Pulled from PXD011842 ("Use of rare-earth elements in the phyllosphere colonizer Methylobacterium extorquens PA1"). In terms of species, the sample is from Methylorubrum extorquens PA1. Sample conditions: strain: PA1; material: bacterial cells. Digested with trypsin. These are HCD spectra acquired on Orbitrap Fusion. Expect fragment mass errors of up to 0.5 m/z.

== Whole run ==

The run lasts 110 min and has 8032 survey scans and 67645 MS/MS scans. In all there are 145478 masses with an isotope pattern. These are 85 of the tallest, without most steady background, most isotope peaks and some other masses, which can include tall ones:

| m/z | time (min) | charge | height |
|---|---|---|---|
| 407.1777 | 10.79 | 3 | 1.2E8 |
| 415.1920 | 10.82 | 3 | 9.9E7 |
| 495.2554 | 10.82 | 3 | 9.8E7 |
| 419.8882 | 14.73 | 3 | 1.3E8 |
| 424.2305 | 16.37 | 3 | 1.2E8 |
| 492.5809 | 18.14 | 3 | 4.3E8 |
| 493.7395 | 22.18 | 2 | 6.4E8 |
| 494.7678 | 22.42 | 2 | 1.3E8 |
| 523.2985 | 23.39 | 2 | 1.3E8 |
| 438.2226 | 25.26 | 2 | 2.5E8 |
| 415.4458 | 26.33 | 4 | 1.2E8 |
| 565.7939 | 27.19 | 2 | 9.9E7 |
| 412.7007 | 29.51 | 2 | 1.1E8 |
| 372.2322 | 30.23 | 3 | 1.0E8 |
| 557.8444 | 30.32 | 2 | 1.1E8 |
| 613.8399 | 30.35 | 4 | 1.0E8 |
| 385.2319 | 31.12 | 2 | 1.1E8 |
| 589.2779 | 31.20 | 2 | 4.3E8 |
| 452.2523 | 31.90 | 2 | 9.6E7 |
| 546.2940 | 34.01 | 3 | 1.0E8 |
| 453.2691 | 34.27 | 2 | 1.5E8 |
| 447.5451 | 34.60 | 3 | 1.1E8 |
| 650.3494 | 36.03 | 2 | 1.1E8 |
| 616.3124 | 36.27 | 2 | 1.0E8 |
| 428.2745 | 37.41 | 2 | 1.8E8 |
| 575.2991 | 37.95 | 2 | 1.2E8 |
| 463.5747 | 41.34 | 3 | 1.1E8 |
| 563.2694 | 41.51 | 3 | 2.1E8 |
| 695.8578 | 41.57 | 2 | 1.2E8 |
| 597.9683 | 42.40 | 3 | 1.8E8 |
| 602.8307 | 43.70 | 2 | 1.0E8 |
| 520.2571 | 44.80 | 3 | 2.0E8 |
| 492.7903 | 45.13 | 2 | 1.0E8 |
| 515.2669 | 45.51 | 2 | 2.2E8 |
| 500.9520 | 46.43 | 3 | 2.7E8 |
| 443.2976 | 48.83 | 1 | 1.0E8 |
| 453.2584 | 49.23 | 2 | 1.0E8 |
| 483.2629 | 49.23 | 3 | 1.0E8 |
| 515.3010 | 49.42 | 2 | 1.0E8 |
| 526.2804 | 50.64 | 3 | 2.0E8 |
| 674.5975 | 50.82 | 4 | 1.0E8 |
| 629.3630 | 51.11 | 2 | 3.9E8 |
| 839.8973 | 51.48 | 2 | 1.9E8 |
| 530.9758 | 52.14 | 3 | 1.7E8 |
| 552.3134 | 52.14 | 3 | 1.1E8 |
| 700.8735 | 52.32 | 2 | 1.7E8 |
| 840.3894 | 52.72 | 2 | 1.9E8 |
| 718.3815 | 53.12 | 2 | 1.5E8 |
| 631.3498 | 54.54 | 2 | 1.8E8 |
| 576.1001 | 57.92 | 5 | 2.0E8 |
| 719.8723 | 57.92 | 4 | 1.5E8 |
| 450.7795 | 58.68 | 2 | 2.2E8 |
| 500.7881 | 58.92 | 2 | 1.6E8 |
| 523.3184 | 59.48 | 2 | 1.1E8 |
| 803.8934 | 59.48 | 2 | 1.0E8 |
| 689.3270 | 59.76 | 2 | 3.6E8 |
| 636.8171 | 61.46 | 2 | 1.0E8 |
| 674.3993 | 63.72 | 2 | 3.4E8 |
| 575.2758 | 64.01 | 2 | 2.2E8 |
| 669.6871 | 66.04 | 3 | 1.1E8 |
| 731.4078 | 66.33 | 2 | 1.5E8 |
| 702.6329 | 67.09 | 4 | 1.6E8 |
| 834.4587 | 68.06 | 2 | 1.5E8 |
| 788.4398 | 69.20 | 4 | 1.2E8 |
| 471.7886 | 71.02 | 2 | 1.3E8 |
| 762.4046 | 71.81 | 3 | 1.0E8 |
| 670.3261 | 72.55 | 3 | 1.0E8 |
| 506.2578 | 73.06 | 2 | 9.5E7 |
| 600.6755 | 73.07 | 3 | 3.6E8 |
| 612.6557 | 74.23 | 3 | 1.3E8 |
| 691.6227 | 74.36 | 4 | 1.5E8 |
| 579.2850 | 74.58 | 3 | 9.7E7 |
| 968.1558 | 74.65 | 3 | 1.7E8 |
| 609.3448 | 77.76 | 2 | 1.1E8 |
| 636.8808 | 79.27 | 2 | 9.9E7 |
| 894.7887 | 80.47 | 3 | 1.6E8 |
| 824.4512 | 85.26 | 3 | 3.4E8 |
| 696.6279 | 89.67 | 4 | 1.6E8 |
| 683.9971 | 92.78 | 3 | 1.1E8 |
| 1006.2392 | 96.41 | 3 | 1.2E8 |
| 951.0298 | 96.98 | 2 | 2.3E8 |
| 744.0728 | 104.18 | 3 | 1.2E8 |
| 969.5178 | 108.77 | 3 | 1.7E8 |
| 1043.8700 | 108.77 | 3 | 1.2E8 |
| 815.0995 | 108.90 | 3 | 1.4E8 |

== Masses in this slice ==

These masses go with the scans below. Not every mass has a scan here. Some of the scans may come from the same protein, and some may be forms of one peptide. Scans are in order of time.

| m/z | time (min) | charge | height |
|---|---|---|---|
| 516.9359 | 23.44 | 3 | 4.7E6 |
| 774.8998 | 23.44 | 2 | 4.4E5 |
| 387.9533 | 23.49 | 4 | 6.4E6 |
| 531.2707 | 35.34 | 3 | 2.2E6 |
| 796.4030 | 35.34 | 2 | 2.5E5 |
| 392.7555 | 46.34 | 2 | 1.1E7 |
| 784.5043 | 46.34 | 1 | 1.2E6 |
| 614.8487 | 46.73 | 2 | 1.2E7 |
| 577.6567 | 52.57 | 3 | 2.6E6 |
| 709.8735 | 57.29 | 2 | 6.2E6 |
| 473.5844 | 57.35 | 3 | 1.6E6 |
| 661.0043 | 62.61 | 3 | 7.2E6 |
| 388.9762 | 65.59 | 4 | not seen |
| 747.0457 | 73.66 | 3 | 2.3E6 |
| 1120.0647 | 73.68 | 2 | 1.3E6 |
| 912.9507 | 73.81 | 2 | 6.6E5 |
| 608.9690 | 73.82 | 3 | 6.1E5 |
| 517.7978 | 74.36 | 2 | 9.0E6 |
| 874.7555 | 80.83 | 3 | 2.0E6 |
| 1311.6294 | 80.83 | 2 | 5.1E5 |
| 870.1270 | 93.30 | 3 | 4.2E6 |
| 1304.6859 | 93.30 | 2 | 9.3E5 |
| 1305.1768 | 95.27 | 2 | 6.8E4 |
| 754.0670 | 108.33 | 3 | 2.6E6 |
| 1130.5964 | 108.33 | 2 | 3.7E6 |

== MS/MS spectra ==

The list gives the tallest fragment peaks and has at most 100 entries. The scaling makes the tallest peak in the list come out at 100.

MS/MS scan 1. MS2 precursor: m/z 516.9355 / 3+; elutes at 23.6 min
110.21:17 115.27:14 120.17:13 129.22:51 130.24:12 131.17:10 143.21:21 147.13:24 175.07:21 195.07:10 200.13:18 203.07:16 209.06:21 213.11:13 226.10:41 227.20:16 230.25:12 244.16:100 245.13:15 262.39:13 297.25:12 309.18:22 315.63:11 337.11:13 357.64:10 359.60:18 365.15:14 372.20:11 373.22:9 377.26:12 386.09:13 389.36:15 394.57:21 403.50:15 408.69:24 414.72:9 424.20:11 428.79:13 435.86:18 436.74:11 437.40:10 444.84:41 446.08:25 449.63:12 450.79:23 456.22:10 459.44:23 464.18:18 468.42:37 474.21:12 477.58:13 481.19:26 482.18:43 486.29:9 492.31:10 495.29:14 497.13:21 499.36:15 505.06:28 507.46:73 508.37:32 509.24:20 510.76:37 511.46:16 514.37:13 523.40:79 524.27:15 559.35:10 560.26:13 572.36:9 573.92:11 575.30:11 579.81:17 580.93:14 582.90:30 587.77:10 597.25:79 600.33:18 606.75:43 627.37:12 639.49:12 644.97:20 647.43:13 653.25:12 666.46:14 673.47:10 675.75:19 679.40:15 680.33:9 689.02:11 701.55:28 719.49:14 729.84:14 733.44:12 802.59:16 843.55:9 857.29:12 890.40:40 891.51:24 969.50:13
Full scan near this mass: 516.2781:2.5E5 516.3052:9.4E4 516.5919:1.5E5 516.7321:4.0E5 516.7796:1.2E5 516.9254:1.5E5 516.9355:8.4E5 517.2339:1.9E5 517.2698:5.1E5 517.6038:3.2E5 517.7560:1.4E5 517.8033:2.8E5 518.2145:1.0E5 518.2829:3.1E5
Best candidate: GAAHGEVGHTQFLPK [almost certain]
From: Putative lytic murein transglycosylase (TK0001_5122, A0A2N9AWJ9, Methylorubrum extorquens)
Ion assignments:
y2	244.16
b6 or b11^2	523.40
b12^2	597.25
b2	129.22
y11^2	606.75
y1	147.13
b10^2	459.44
y12^2	675.75
b3	200.13
y7^2	435.86
immonium H	110.21
b8	679.40
immonium F	120.17
b6^2	262.39
y6	733.44

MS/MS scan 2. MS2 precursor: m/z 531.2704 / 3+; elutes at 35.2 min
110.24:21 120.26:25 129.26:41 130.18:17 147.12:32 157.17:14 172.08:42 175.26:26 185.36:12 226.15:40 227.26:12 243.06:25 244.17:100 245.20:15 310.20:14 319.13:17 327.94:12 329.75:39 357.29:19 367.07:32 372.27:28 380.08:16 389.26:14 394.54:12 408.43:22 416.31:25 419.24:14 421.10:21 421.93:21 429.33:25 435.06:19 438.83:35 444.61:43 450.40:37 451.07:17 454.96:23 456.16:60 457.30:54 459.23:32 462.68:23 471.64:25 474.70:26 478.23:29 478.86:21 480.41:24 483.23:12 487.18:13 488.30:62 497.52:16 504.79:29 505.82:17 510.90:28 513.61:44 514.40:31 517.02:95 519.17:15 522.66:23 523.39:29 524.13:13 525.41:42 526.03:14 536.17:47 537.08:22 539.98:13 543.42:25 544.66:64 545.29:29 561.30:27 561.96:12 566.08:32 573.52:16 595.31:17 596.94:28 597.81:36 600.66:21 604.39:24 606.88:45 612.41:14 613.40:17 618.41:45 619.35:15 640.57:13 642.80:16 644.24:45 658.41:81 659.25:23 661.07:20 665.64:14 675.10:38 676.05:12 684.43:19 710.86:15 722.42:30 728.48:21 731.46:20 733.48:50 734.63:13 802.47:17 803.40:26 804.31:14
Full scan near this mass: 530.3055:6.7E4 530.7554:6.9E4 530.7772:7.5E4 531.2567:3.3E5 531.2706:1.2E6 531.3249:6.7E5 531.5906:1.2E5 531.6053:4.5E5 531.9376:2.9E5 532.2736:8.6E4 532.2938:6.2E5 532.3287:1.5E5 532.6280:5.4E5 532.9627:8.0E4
Compared with scan 1, this peptide measures about 43.00 Da heavier. The peaks in common include that scan's y1, y2, y6 and y11^2. Shifted by that mass, divided by the ion's charge: that scan's b2 to 172.08, b3 to 243.06, b8 to 722.42, b12^2 to 618.41.
Best candidate: [Carbamyl]-GAAHGEVGHTQFLPK [highly likely]
From: Putative lytic murein transglycosylase (TK0001_5122, A0A2N9AWJ9, Methylorubrum extorquens)
Ion assignments:
y2	244.17
b11^2	544.66
y6	733.48
y11^2	606.88
b12^2	618.41
y9^2	513.61
b2	172.08
parent-18^3	525.41
y2-18	226.15
b13^2	675.10
y1	147.12
b6	566.08
b8	722.42
immonium F	120.26
b3	243.06
immonium H	110.24
y3	357.29
b4	380.08
y13^2	710.86
y6 M+1	734.63

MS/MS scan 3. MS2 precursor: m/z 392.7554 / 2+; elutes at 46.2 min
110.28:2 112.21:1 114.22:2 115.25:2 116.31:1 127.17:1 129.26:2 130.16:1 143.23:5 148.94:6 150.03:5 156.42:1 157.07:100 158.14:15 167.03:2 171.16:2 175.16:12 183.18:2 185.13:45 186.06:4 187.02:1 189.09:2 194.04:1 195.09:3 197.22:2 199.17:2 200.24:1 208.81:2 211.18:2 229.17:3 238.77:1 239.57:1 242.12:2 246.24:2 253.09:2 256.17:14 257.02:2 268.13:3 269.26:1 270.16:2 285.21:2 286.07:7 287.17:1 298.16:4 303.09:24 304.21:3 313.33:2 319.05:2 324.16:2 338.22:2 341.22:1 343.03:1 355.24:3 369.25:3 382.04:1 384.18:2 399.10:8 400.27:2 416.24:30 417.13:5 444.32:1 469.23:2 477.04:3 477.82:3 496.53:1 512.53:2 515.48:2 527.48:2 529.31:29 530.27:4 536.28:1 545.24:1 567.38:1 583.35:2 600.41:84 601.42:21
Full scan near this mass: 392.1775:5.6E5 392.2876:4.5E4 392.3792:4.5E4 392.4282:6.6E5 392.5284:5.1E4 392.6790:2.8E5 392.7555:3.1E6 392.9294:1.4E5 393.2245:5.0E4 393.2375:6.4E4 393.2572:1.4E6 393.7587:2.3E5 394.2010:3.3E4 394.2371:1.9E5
Best candidate: AIALLGAR [almost certain]
From: Putative lytic murein transglycosylase (TK0001_5122, A0A2N9AWJ9, Methylorubrum extorquens)
Ion assignments:
a2 or y1-18	157.07
y6	600.41
b2	185.13
y4	416.24
y5	529.31
y3	303.09
y6 M+1	601.42
b3	256.17
y1	175.16
y4 M+1	417.13
y5 M+1	530.27
y2-17	229.17
b4	369.25
y3-18	285.21

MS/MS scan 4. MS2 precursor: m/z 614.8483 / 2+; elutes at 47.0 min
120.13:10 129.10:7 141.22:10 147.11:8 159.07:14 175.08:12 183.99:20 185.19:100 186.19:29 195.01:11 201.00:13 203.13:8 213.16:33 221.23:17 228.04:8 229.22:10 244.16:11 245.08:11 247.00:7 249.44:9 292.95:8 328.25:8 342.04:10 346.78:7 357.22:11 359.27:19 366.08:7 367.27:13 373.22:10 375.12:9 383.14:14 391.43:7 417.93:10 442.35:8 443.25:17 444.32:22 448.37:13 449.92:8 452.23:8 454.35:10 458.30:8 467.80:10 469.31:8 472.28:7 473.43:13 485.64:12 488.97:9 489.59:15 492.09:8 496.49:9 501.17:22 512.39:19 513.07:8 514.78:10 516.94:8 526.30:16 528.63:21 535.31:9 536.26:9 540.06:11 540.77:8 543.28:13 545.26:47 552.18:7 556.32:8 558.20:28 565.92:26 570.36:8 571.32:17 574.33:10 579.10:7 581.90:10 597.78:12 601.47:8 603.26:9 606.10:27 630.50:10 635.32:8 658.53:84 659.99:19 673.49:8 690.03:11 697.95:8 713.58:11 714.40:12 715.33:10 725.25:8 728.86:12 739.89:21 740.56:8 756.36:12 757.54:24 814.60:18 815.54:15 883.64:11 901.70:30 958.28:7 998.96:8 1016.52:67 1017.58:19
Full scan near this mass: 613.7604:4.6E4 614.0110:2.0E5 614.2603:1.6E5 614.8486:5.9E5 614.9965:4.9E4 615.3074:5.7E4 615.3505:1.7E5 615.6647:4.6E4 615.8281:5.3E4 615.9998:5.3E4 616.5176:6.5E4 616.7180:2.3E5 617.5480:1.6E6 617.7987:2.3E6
Best candidate: LVDSGVLTPATR [almost certain]
From: Putative lytic murein transglycosylase (TK0001_5122, A0A2N9AWJ9, Methylorubrum extorquens)
Ion assignments:
a2	185.19
y6	658.53
y10	1016.52
y5	545.26
b2	213.16
y9	901.70
parent-18^2	606.10
y7	757.54
y4	444.32
y10 M+1	1017.58
y8	814.60
b6	571.32
y1	175.08
b5-18	454.35
b3	328.25
y7-17	740.56
b5	472.28

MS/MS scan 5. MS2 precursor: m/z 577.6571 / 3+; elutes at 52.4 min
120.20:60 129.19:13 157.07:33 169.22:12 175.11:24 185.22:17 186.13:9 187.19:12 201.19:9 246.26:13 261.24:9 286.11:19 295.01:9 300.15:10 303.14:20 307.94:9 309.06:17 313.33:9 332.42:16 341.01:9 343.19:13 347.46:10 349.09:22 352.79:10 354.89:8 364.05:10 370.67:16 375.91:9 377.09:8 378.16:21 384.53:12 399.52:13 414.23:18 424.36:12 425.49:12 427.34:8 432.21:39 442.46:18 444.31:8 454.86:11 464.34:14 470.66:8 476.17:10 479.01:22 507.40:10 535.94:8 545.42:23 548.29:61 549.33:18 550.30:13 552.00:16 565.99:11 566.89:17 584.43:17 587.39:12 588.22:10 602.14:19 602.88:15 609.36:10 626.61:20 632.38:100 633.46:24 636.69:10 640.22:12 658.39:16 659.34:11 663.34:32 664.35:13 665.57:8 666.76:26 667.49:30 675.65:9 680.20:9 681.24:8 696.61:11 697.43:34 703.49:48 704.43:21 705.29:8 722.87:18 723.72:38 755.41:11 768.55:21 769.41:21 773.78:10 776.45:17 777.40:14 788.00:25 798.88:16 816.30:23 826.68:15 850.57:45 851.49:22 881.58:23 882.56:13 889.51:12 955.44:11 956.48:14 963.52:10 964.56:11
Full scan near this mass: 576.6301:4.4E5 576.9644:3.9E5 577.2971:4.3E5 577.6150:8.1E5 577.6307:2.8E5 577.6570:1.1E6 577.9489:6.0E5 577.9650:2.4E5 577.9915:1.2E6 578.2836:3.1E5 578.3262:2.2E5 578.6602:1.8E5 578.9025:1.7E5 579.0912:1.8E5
Best candidate: ALKAQNAALFASIEQR [almost certain]
From: Putative lytic murein transglycosylase (TK0001_5122, A0A2N9AWJ9, Methylorubrum extorquens)
Ion assignments:
y5	632.38
immonium F	120.20
y6	703.49
y7	850.57
y3	432.21
b7	697.43
y1	175.11
y5 M+1	633.46
y4	545.42
b9	881.58
y7 M+1	851.49
b8	768.55
y6 M+1	704.43
y2	303.14
b2	185.22
b9 M+1	882.56
y8	963.52
b3	313.33

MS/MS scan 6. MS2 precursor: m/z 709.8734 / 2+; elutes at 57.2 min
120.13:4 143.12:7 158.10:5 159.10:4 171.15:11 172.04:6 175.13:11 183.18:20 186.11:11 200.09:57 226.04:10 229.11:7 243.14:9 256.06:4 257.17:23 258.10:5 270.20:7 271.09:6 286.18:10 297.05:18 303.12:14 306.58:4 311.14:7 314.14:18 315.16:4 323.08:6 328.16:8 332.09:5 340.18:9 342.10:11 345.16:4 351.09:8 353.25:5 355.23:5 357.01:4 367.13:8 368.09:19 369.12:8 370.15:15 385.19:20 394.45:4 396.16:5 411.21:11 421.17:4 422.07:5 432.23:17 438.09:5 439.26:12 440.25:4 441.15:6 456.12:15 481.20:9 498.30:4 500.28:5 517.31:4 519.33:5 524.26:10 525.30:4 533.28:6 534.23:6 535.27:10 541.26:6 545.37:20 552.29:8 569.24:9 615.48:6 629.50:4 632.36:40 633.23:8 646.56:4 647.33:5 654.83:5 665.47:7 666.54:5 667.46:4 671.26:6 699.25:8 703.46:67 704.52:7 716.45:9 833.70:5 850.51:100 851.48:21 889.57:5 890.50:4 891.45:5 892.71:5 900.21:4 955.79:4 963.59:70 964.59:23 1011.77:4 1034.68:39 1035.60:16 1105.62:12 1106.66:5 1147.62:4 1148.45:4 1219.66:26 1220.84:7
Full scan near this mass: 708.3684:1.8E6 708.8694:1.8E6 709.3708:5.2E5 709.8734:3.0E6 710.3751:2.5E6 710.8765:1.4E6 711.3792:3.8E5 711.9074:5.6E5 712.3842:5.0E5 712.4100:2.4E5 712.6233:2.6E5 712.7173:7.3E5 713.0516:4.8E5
Relative to scan 5, the neutral mass is about 312.22 Da lighter. Recurring here: that scan's y1, y2, y3, y4, y5, y6, y7 and y8. Shifted by that mass: that scan's b7 to 385.19 (b4 here), b8 to 456.12 (b5 here), b9 to 569.24 (b6 here).
Best candidate: AQNAALFASIEQR [almost certain]
From: Putative lytic murein transglycosylase (TK0001_5122, A0A2N9AWJ9, Methylorubrum extorquens)
Ion assignments:
y7	850.51
y8	963.59
y6	703.46
b2	200.09
y5	632.36
y9	1034.68
y11	1219.66
y8 M+1	964.59
y7 M+1	851.48
b4	385.19
b2-17	183.18
y4	545.37
b4-17	368.09
b3-17	297.05
b3	314.14
y3	432.23
y9 M+1	1035.60
b5	456.12
y2	303.12
b5-17	439.26
y10	1105.62
y1	175.13
a3 or y2-17	286.18
b7	716.45
b6	569.24
b4-18	367.13
b6-17	552.29
y5 M+1	633.23
y11 M+1	1220.84
y6 M+1	704.52
y10 M+1	1106.66
y1-17	158.10
immonium F	120.13
b5-17 M+1	440.25

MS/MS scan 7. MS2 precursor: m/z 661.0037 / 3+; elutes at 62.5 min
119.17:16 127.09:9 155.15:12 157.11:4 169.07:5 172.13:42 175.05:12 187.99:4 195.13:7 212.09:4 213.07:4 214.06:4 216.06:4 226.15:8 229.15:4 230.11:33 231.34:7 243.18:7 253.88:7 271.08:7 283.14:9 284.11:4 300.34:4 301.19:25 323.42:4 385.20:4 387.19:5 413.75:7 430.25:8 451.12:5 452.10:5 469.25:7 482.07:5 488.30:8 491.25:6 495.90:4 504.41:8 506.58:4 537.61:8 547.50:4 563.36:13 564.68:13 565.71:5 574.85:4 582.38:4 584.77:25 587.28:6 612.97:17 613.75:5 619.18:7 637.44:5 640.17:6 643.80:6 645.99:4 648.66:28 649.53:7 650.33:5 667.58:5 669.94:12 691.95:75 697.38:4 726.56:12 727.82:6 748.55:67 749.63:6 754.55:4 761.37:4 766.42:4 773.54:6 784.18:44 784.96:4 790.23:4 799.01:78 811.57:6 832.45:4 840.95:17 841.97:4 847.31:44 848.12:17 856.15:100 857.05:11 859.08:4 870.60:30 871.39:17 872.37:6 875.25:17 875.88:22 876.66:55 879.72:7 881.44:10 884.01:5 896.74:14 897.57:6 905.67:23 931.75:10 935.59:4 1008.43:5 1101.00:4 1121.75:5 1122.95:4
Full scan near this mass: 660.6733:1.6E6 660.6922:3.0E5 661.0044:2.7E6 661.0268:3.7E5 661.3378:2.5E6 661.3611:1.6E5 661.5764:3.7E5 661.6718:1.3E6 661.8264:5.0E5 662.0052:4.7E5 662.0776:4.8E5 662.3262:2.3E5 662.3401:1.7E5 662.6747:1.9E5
Best candidate: GNVNTLSAVATLAYDC[Carbamidomethyl]RR [almost certain]
From: Putative lytic murein transglycosylase (TK0001_5122, A0A2N9AWJ9, Methylorubrum extorquens)
Ion assignments:
y15^2	856.15
y14^2	799.01
y12^2	691.95
y13^2	748.55
b2	172.13
y11^2	648.66
y16^2	905.67
y10^2	612.97
y9^2	563.36
y1	175.05
b2-17	155.15
a3	243.18
b3	271.08
y3	491.25

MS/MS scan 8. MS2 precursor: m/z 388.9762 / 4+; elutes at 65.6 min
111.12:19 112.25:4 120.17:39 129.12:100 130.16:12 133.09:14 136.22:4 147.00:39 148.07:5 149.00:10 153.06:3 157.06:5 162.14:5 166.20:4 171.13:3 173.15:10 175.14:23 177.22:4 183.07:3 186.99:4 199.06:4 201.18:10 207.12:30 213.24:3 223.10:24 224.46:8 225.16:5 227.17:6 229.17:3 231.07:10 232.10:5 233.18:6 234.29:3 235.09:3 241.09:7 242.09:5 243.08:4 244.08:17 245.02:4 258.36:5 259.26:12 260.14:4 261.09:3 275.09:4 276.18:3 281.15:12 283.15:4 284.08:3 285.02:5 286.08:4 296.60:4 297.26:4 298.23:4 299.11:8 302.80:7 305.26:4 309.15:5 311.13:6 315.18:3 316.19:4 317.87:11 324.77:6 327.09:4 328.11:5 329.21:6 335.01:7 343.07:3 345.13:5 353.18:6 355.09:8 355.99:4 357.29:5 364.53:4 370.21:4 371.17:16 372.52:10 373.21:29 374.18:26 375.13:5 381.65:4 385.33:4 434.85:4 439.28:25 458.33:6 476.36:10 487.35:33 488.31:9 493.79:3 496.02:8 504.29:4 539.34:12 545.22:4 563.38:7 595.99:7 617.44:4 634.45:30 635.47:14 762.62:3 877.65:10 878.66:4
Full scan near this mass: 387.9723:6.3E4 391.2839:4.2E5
Best candidate: SFKLSLDQFLAKR [almost certain]
From: Putative lytic murein transglycosylase (TK0001_5122, A0A2N9AWJ9, Methylorubrum extorquens)
Ion assignments:
immonium F	120.17
y4	487.35
y5	634.45
a2	207.12
y7^2	439.28
y1	175.14
y5 M+1	635.47
y9^2	539.34
y5^2	317.87
b4	476.36
y7	877.65
y4 M+1	488.31
b5	563.38
y7 M+1	878.66
b2	235.09
y6	762.62

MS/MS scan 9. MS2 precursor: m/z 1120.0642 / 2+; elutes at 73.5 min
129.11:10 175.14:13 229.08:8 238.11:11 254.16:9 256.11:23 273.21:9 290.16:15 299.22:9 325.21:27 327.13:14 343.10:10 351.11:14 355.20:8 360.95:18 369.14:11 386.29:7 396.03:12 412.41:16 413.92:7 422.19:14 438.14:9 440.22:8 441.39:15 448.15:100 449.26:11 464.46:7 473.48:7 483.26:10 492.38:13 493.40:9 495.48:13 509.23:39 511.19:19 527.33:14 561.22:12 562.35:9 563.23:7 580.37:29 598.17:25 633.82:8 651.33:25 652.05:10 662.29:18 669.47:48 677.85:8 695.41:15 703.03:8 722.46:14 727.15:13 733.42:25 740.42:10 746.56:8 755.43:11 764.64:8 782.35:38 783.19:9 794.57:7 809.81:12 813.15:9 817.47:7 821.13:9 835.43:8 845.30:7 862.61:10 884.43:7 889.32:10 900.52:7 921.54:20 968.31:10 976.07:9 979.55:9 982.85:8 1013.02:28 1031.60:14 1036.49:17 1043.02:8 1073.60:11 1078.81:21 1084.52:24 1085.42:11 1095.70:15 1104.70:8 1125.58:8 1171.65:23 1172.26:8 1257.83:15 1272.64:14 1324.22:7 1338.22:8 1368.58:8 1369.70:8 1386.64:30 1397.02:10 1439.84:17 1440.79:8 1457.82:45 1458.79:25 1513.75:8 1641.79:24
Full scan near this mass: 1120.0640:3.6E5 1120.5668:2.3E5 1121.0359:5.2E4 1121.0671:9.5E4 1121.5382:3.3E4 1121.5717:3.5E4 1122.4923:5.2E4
Best candidate: ASPASLAALANTSYSTATISADR [almost certain]
From: Putative lytic murein transglycosylase (TK0001_5122, A0A2N9AWJ9, Methylorubrum extorquens)
Ion assignments:
y4	448.15
b8	669.47
y14	1457.82
b6-18	509.23
b9	782.35
y13	1386.64
b7-18	580.37
y7	733.42
b8-18	651.33
y14 M+1	1458.79
b7	598.17
y10	1084.52
y16	1641.79
y11	1171.65
b3	256.11
y9	921.54
y6	662.29
y3	360.95
y2	290.16
b6	527.33
y12	1272.64
b4	327.13
y1	175.14
b5-18	396.03
y5	561.22
y4 M+1	449.26
y10 M+1	1085.42
b3-18	238.11
y3-18	343.10
b9 M+1	783.19
a4	299.22
y13-18	1368.58
b9-18	764.64
b10-18	835.43
a5	386.29
y8-17	817.47

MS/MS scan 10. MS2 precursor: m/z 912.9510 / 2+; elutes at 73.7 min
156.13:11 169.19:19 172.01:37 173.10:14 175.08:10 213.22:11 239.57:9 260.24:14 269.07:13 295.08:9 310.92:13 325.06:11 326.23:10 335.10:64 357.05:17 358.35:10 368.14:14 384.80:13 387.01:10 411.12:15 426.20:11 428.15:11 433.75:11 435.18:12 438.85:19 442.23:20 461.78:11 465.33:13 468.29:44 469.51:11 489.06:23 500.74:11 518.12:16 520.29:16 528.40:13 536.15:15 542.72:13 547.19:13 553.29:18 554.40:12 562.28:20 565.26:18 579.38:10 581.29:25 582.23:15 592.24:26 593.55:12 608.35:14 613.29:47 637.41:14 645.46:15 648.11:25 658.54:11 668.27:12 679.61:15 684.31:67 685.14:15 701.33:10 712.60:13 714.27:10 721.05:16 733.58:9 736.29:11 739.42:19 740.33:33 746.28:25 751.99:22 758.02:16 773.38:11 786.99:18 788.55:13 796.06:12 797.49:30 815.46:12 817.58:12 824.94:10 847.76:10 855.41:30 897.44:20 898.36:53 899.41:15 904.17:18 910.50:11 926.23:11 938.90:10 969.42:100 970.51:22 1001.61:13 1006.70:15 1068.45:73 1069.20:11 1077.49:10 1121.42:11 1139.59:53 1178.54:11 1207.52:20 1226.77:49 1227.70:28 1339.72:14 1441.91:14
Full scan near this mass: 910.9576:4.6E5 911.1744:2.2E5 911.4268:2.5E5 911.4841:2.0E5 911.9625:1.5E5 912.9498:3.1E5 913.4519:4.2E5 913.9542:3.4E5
Compared with scan 7, this peptide measures about 156.10 Da lighter. Recurring here: that scan's b2 and y1. Shifted by that mass, divided by the ion's charge: that scan's y3 to 335.10 (y2 here), y14^2 to 721.05 (y13^2 here).
Best candidate: GNVNTLSAVATLAYDC[Carbamidomethyl]R [almost certain]
From: Putative lytic murein transglycosylase (TK0001_5122, A0A2N9AWJ9, Methylorubrum extorquens)
Ion assignments:
y8	969.42
y9	1068.45
y5	684.31
y2	335.10
y10	1139.59
y7	898.36
y11	1226.77
y4	613.29
b5-18	468.29
b2	172.01
b8-17	740.33
y6	797.49
y11 M+1	1227.70
b6-18	581.29
y8 M+1	970.51
b8-18	739.42
parent-18^2	904.17
y13^2	721.05
y5 M+1	685.14
y7 M+1	899.41
b4-17	368.14
y12	1339.72
b7-18	668.27
b10-17	910.50
y1	175.08

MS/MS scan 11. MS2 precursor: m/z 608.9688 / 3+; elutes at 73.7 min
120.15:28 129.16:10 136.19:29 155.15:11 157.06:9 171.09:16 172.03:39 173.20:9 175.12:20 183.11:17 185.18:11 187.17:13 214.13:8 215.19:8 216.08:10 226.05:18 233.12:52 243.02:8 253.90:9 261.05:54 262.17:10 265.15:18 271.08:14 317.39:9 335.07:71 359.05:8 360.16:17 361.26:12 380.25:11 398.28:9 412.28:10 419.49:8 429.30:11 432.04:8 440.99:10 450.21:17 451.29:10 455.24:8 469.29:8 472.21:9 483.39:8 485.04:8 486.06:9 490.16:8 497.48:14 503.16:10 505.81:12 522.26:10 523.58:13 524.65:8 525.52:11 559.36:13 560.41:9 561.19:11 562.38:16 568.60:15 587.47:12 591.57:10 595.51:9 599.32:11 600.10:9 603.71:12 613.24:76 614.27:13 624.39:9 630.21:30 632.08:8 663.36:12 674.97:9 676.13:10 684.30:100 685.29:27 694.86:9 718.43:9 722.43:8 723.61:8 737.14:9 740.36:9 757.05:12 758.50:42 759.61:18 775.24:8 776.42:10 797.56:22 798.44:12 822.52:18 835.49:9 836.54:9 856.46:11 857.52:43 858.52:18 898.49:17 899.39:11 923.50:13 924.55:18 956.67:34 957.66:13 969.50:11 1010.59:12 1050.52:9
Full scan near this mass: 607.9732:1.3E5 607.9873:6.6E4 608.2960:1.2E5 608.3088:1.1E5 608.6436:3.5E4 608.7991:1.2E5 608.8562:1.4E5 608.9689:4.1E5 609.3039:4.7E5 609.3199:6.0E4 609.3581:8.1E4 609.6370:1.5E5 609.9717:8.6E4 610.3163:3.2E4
The same neutral mass as scan 10, in a different charge state and at about the same time. The peaks in common include that scan's b2, y1, y2, y4, y5, y7 and y8.
Best candidate: GNVNTLSAVATLAYDC[Carbamidomethyl]R [almost certain]
From: Putative lytic murein transglycosylase (TK0001_5122, A0A2N9AWJ9, Methylorubrum extorquens)
Ion assignments:
y5	684.30
y4	613.24
y2	335.07
b2	172.03
y5 M+1	685.29
y1	175.12
y7	898.49
y3	450.21
b3	271.08
y4 M+1	614.27
b9	856.46
b6	599.32
y7 M+1	899.39
y8	969.50
a3	243.02
b10-18^2	455.24
y3-18	432.04

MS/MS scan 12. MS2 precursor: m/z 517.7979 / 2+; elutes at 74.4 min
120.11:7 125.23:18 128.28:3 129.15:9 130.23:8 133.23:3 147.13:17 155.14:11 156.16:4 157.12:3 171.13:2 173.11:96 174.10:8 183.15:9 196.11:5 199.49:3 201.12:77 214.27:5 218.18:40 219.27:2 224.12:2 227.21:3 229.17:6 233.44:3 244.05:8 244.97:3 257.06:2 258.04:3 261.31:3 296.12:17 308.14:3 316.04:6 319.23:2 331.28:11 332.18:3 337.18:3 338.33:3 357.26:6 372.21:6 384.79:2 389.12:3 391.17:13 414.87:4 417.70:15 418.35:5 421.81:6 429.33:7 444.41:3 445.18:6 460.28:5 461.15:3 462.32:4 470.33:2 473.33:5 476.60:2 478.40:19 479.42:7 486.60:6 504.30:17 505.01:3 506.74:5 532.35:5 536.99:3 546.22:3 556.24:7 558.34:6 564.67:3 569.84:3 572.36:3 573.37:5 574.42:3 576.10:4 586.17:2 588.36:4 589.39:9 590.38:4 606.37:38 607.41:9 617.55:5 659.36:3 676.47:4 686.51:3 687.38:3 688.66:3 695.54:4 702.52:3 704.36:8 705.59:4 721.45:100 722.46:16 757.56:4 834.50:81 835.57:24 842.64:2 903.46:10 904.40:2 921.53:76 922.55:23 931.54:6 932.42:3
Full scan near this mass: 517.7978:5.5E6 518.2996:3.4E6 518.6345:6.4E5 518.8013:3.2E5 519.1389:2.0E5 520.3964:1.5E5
Best candidate: LSLDQFLAK [almost certain]
From: Putative lytic murein transglycosylase (TK0001_5122, A0A2N9AWJ9, Methylorubrum extorquens)
Ion assignments:
y6	721.45
a2	173.11
y7	834.50
b2	201.12
y8	921.53
y2	218.18
y5	606.37
y7 M+1	835.57
y8 M+1	922.55
y4	478.40
y1	147.13
b3-18	296.12
y6 M+1	722.46
y7^2	417.70
y3	331.28
y8-18	903.46
y5 M+1	607.41
y1-18	129.15
b2-18	183.15
y5-17	589.39
b6	704.36
b4	429.33
immonium F	120.11
y4 M+1	479.42
y5-17 M+1	590.38
b6-17	687.38
y8-18 M+1	904.40

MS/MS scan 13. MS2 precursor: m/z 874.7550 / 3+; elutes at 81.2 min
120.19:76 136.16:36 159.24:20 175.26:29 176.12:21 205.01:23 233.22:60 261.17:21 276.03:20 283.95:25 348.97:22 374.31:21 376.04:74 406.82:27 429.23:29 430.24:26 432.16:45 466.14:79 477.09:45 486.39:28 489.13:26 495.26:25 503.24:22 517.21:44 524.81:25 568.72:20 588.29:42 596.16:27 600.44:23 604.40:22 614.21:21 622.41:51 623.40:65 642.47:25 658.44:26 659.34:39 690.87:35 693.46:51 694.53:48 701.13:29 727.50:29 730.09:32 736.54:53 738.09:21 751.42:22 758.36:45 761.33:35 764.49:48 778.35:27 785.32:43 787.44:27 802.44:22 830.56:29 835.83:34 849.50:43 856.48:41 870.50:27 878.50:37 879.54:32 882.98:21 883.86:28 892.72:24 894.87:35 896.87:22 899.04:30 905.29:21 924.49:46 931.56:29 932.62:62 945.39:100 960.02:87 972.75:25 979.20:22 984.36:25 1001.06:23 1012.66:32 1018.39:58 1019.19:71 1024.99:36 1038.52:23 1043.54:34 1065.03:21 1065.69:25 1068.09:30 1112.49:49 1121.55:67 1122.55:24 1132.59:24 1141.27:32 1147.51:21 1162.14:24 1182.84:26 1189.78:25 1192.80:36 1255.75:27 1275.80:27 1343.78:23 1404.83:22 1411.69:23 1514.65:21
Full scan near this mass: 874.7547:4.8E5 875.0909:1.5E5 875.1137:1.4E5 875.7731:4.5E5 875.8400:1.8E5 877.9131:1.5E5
Best candidate: GAGYQPGEPNFAAIQGWNAAGVYQR [almost certain]
From: Putative lytic murein transglycosylase (TK0001_5122, A0A2N9AWJ9, Methylorubrum extorquens)
Ion assignments:
y3	466.14
immonium F	120.19
y10	1121.55
y5	622.41
y6	693.46
y7	764.49
b5	477.09
y8	878.50
y19^2	1024.99
immonium Y	136.16
y1	175.26
y16^2	883.86
y10 M+1	1122.55
b20^2	1001.06
y5-18	604.40
b15^2	751.42
b7-17	614.21
immonium W	159.24

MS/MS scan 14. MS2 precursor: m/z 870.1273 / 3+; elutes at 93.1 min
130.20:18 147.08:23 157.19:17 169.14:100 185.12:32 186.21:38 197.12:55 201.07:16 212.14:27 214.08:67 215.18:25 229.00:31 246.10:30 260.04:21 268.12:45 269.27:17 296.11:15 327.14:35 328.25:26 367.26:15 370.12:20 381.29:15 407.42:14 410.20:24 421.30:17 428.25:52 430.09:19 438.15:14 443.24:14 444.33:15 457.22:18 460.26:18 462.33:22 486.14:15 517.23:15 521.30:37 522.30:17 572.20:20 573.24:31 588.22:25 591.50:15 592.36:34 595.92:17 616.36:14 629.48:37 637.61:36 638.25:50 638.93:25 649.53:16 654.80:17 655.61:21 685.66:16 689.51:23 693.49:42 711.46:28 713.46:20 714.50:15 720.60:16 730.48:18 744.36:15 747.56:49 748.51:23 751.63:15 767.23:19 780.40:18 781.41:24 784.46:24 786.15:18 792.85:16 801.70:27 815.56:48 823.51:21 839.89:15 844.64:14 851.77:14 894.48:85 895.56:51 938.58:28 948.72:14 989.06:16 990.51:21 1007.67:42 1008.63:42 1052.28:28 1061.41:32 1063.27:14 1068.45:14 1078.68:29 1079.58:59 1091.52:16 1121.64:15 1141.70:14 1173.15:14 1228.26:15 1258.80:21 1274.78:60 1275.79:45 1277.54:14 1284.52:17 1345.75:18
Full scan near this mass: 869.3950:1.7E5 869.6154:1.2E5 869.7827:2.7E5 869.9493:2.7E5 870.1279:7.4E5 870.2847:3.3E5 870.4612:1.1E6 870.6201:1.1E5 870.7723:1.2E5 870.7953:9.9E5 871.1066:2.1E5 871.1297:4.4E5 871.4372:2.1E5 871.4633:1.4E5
Best candidate: NVLTYGVGGSLDSAPVALNSTANFLK [almost certain]
From: Putative lytic murein transglycosylase (TK0001_5122, A0A2N9AWJ9, Methylorubrum extorquens)
Ion assignments:
y8	894.48
b2	214.08
y12	1274.78
b2-17	197.12
b4	428.25
y8 M+1	895.56
b7	747.56
y12 M+1	1275.79
y9	1007.67
y6	693.49
a2	186.21
y4	521.30
b3	327.14
y5	592.36
b11	1061.41
b5-18	573.24
y10	1078.68
b17^2	801.70
b4-18	410.20
b7 M+1	748.51
y1	147.08
y2	260.04
y9-17	990.51
b7-17	730.48
y13	1345.75
y7	780.40
y4 M+1	522.30
b5	591.50
y3	407.42
y23^2	1141.70

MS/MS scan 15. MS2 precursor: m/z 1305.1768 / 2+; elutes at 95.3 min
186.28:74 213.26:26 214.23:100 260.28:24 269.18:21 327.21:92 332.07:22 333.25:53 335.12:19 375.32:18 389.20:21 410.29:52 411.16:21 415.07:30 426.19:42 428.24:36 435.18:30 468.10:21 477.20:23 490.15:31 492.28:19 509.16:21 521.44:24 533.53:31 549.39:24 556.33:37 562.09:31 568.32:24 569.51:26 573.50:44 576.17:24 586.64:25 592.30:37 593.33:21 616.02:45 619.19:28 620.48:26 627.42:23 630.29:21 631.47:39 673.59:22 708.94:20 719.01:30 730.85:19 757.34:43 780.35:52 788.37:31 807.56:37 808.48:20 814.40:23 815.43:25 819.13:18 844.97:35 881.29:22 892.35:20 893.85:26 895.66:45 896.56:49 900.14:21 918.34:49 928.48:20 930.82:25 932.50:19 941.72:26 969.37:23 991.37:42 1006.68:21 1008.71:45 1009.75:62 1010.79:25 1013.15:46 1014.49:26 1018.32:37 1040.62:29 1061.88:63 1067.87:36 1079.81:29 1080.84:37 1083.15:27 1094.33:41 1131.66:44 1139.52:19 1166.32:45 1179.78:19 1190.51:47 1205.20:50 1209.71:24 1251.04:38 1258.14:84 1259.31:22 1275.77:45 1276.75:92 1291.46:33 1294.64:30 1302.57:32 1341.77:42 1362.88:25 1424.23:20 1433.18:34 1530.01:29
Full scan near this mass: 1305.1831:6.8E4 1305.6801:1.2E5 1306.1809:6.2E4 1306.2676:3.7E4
Compared with scan 14, this peptide measures about 0.98 Da heavier. The peaks in common include scan 14's b2, b3, b4, b11, y2, y4, y5 and y7.
Best candidate: NVLTYGVGGSLDSAPVALN[Deamidated]STANFLK [almost certain]
From: Putative lytic murein transglycosylase (TK0001_5122, A0A2N9AWJ9, Methylorubrum extorquens)
Ion assignments:
b2	214.23
b3	327.21
a2	186.28
b11	1061.88
b4-18	410.29
y7	780.35
y8	895.66
y12	1275.77
y9	1008.71
b5-18	573.50
b6-17	631.47
y5	592.30
b4	428.24
y10	1079.81
a6	620.48
y2	260.28
y4	521.44
b6-18	630.29

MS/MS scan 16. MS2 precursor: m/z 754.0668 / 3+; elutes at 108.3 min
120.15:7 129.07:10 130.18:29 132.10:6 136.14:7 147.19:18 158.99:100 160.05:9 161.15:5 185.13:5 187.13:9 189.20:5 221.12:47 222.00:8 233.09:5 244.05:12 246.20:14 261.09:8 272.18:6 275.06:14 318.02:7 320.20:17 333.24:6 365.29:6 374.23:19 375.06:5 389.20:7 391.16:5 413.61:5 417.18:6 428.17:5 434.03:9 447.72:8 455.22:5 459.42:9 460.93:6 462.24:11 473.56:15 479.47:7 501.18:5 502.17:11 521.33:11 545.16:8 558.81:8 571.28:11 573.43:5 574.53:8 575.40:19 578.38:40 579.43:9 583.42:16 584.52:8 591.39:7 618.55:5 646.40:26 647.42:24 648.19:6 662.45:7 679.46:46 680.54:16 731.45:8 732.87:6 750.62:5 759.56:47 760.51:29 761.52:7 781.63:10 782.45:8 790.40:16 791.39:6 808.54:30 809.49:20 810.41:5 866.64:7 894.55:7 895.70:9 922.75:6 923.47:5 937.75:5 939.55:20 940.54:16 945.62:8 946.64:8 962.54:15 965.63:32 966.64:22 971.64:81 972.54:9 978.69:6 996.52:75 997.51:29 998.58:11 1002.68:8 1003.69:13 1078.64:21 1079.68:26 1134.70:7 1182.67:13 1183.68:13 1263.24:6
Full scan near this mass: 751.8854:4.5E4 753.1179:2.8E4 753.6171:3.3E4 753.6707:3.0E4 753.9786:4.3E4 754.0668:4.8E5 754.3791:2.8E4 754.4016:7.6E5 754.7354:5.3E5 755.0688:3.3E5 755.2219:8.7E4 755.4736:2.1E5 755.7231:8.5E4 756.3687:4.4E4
Best candidate: YGVPPGPLLAIWGMETGFGAVK [almost certain]
From: Putative lytic murein transglycosylase (TK0001_5122, A0A2N9AWJ9, Methylorubrum extorquens)
Ion assignments:
immonium W	158.99
y10	996.52
b2	221.12
y7	679.46
y6	578.38
b10	965.63
y8	808.54
y1-17	130.18
y10 M+1	997.51
b10 M+1	966.64
b11	1078.64
y8 M+1	809.49
y9	939.55
y4	374.23
y1	147.19
b3	320.20
y7 M+1	680.54
y8-18	790.40
y2	246.20
y11	1182.67
y5	521.33
b6	571.28
y1-18	129.07
y6 M+1	579.43
y14-18^2	731.45
y7-17	662.45
b9	894.55
immonium F	120.15
y18^2	922.75
b4	417.18
y4 M+1	375.06

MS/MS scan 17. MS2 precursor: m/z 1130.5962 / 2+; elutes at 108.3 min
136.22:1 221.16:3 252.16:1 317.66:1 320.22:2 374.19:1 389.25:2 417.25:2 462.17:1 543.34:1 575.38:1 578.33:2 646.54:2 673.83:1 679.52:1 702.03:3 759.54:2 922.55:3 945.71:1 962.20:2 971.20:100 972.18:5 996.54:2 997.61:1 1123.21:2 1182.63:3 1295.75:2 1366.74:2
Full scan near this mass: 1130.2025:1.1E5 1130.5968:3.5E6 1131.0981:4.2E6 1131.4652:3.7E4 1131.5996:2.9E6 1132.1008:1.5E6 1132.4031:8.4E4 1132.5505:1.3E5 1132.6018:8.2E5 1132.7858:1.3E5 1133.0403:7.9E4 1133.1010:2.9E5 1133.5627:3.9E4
The same neutral mass as scan 16, in a different charge state and at about the same time. Shared peaks include that scan's b2, b3, b4, y7, y10 and y11.
Best candidate: YGVPPGPLLAIWGMETGFGAVK [almost certain]
From: Putative lytic murein transglycosylase (TK0001_5122, A0A2N9AWJ9, Methylorubrum extorquens)
Ion assignments:
y19^2	971.20
y11	1182.63
b2	221.16
y13	1366.74
y10	996.54
y19-18^2	962.20
y12	1295.75
b3	320.22
b4	417.25
y10 M+1	997.61
y7	679.52

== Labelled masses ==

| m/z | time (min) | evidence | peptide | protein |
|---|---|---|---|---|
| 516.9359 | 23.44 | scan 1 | GAAHGEVGHTQFLPK | Putative lytic murein transglycosylase (A0A2N9AWJ9) |
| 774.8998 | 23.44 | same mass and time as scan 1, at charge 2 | GAAHGEVGHTQFLPK | Putative lytic murein transglycosylase (A0A2N9AWJ9) |
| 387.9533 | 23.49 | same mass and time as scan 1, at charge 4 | GAAHGEVGHTQFLPK | Putative lytic murein transglycosylase (A0A2N9AWJ9) |
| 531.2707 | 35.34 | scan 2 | [Carbamyl]-GAAHGEVGHTQFLPK | Putative lytic murein transglycosylase (A0A2N9AWJ9) |
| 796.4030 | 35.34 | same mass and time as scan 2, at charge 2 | [Carbamyl]-GAAHGEVGHTQFLPK | Putative lytic murein transglycosylase (A0A2N9AWJ9) |
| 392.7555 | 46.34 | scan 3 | AIALLGAR | Putative lytic murein transglycosylase (A0A2N9AWJ9) |
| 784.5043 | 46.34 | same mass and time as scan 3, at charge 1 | AIALLGAR | Putative lytic murein transglycosylase (A0A2N9AWJ9) |
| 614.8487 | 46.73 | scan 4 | LVDSGVLTPATR | Putative lytic murein transglycosylase (A0A2N9AWJ9) |
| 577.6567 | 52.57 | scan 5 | ALKAQNAALFASIEQR | Putative lytic murein transglycosylase (A0A2N9AWJ9) |
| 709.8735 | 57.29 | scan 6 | AQNAALFASIEQR | Putative lytic murein transglycosylase (A0A2N9AWJ9) |
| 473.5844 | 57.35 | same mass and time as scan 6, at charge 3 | AQNAALFASIEQR | Putative lytic murein transglycosylase (A0A2N9AWJ9) |
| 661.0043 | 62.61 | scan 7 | GNVNTLSAVATLAYDC[Carbamidomethyl]RR | Putative lytic murein transglycosylase (A0A2N9AWJ9) |
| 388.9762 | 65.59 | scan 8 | SFKLSLDQFLAKR | Putative lytic murein transglycosylase (A0A2N9AWJ9) |
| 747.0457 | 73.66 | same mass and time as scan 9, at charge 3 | ASPASLAALANTSYSTATISADR | Putative lytic murein transglycosylase (A0A2N9AWJ9) |
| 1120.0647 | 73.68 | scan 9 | ASPASLAALANTSYSTATISADR | Putative lytic murein transglycosylase (A0A2N9AWJ9) |
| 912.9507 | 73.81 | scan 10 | GNVNTLSAVATLAYDC[Carbamidomethyl]R | Putative lytic murein transglycosylase (A0A2N9AWJ9) |
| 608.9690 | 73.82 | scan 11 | GNVNTLSAVATLAYDC[Carbamidomethyl]R | Putative lytic murein transglycosylase (A0A2N9AWJ9) |
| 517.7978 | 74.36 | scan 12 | LSLDQFLAK | Putative lytic murein transglycosylase (A0A2N9AWJ9) |
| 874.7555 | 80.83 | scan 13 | GAGYQPGEPNFAAIQGWNAAGVYQR | Putative lytic murein transglycosylase (A0A2N9AWJ9) |
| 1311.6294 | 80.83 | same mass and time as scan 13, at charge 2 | GAGYQPGEPNFAAIQGWNAAGVYQR | Putative lytic murein transglycosylase (A0A2N9AWJ9) |
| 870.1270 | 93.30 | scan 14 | NVLTYGVGGSLDSAPVALNSTANFLK | Putative lytic murein transglycosylase (A0A2N9AWJ9) |
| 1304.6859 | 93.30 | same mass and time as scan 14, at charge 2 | NVLTYGVGGSLDSAPVALNSTANFLK | Putative lytic murein transglycosylase (A0A2N9AWJ9) |
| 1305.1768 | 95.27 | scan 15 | NVLTYGVGGSLDSAPVALN[Deamidated]STANFLK | Putative lytic murein transglycosylase (A0A2N9AWJ9) |
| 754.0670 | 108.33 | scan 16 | YGVPPGPLLAIWGMETGFGAVK | Putative lytic murein transglycosylase (A0A2N9AWJ9) |
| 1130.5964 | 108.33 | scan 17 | YGVPPGPLLAIWGMETGFGAVK | Putative lytic murein transglycosylase (A0A2N9AWJ9) |

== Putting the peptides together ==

- Scans 1, 2, 3, 4, 5, 6, 7, 8, 9, 10, 11, 12, 13, 14, 15, 16 and 17: 13 peptides of Putative lytic murein transglycosylase (TK0001_5122, A0A2N9AWJ9, Methylorubrum extorquens). These scans cover residues 52-74, 78-90, 101-156, 170-222 and 229-261 of its 265 residues.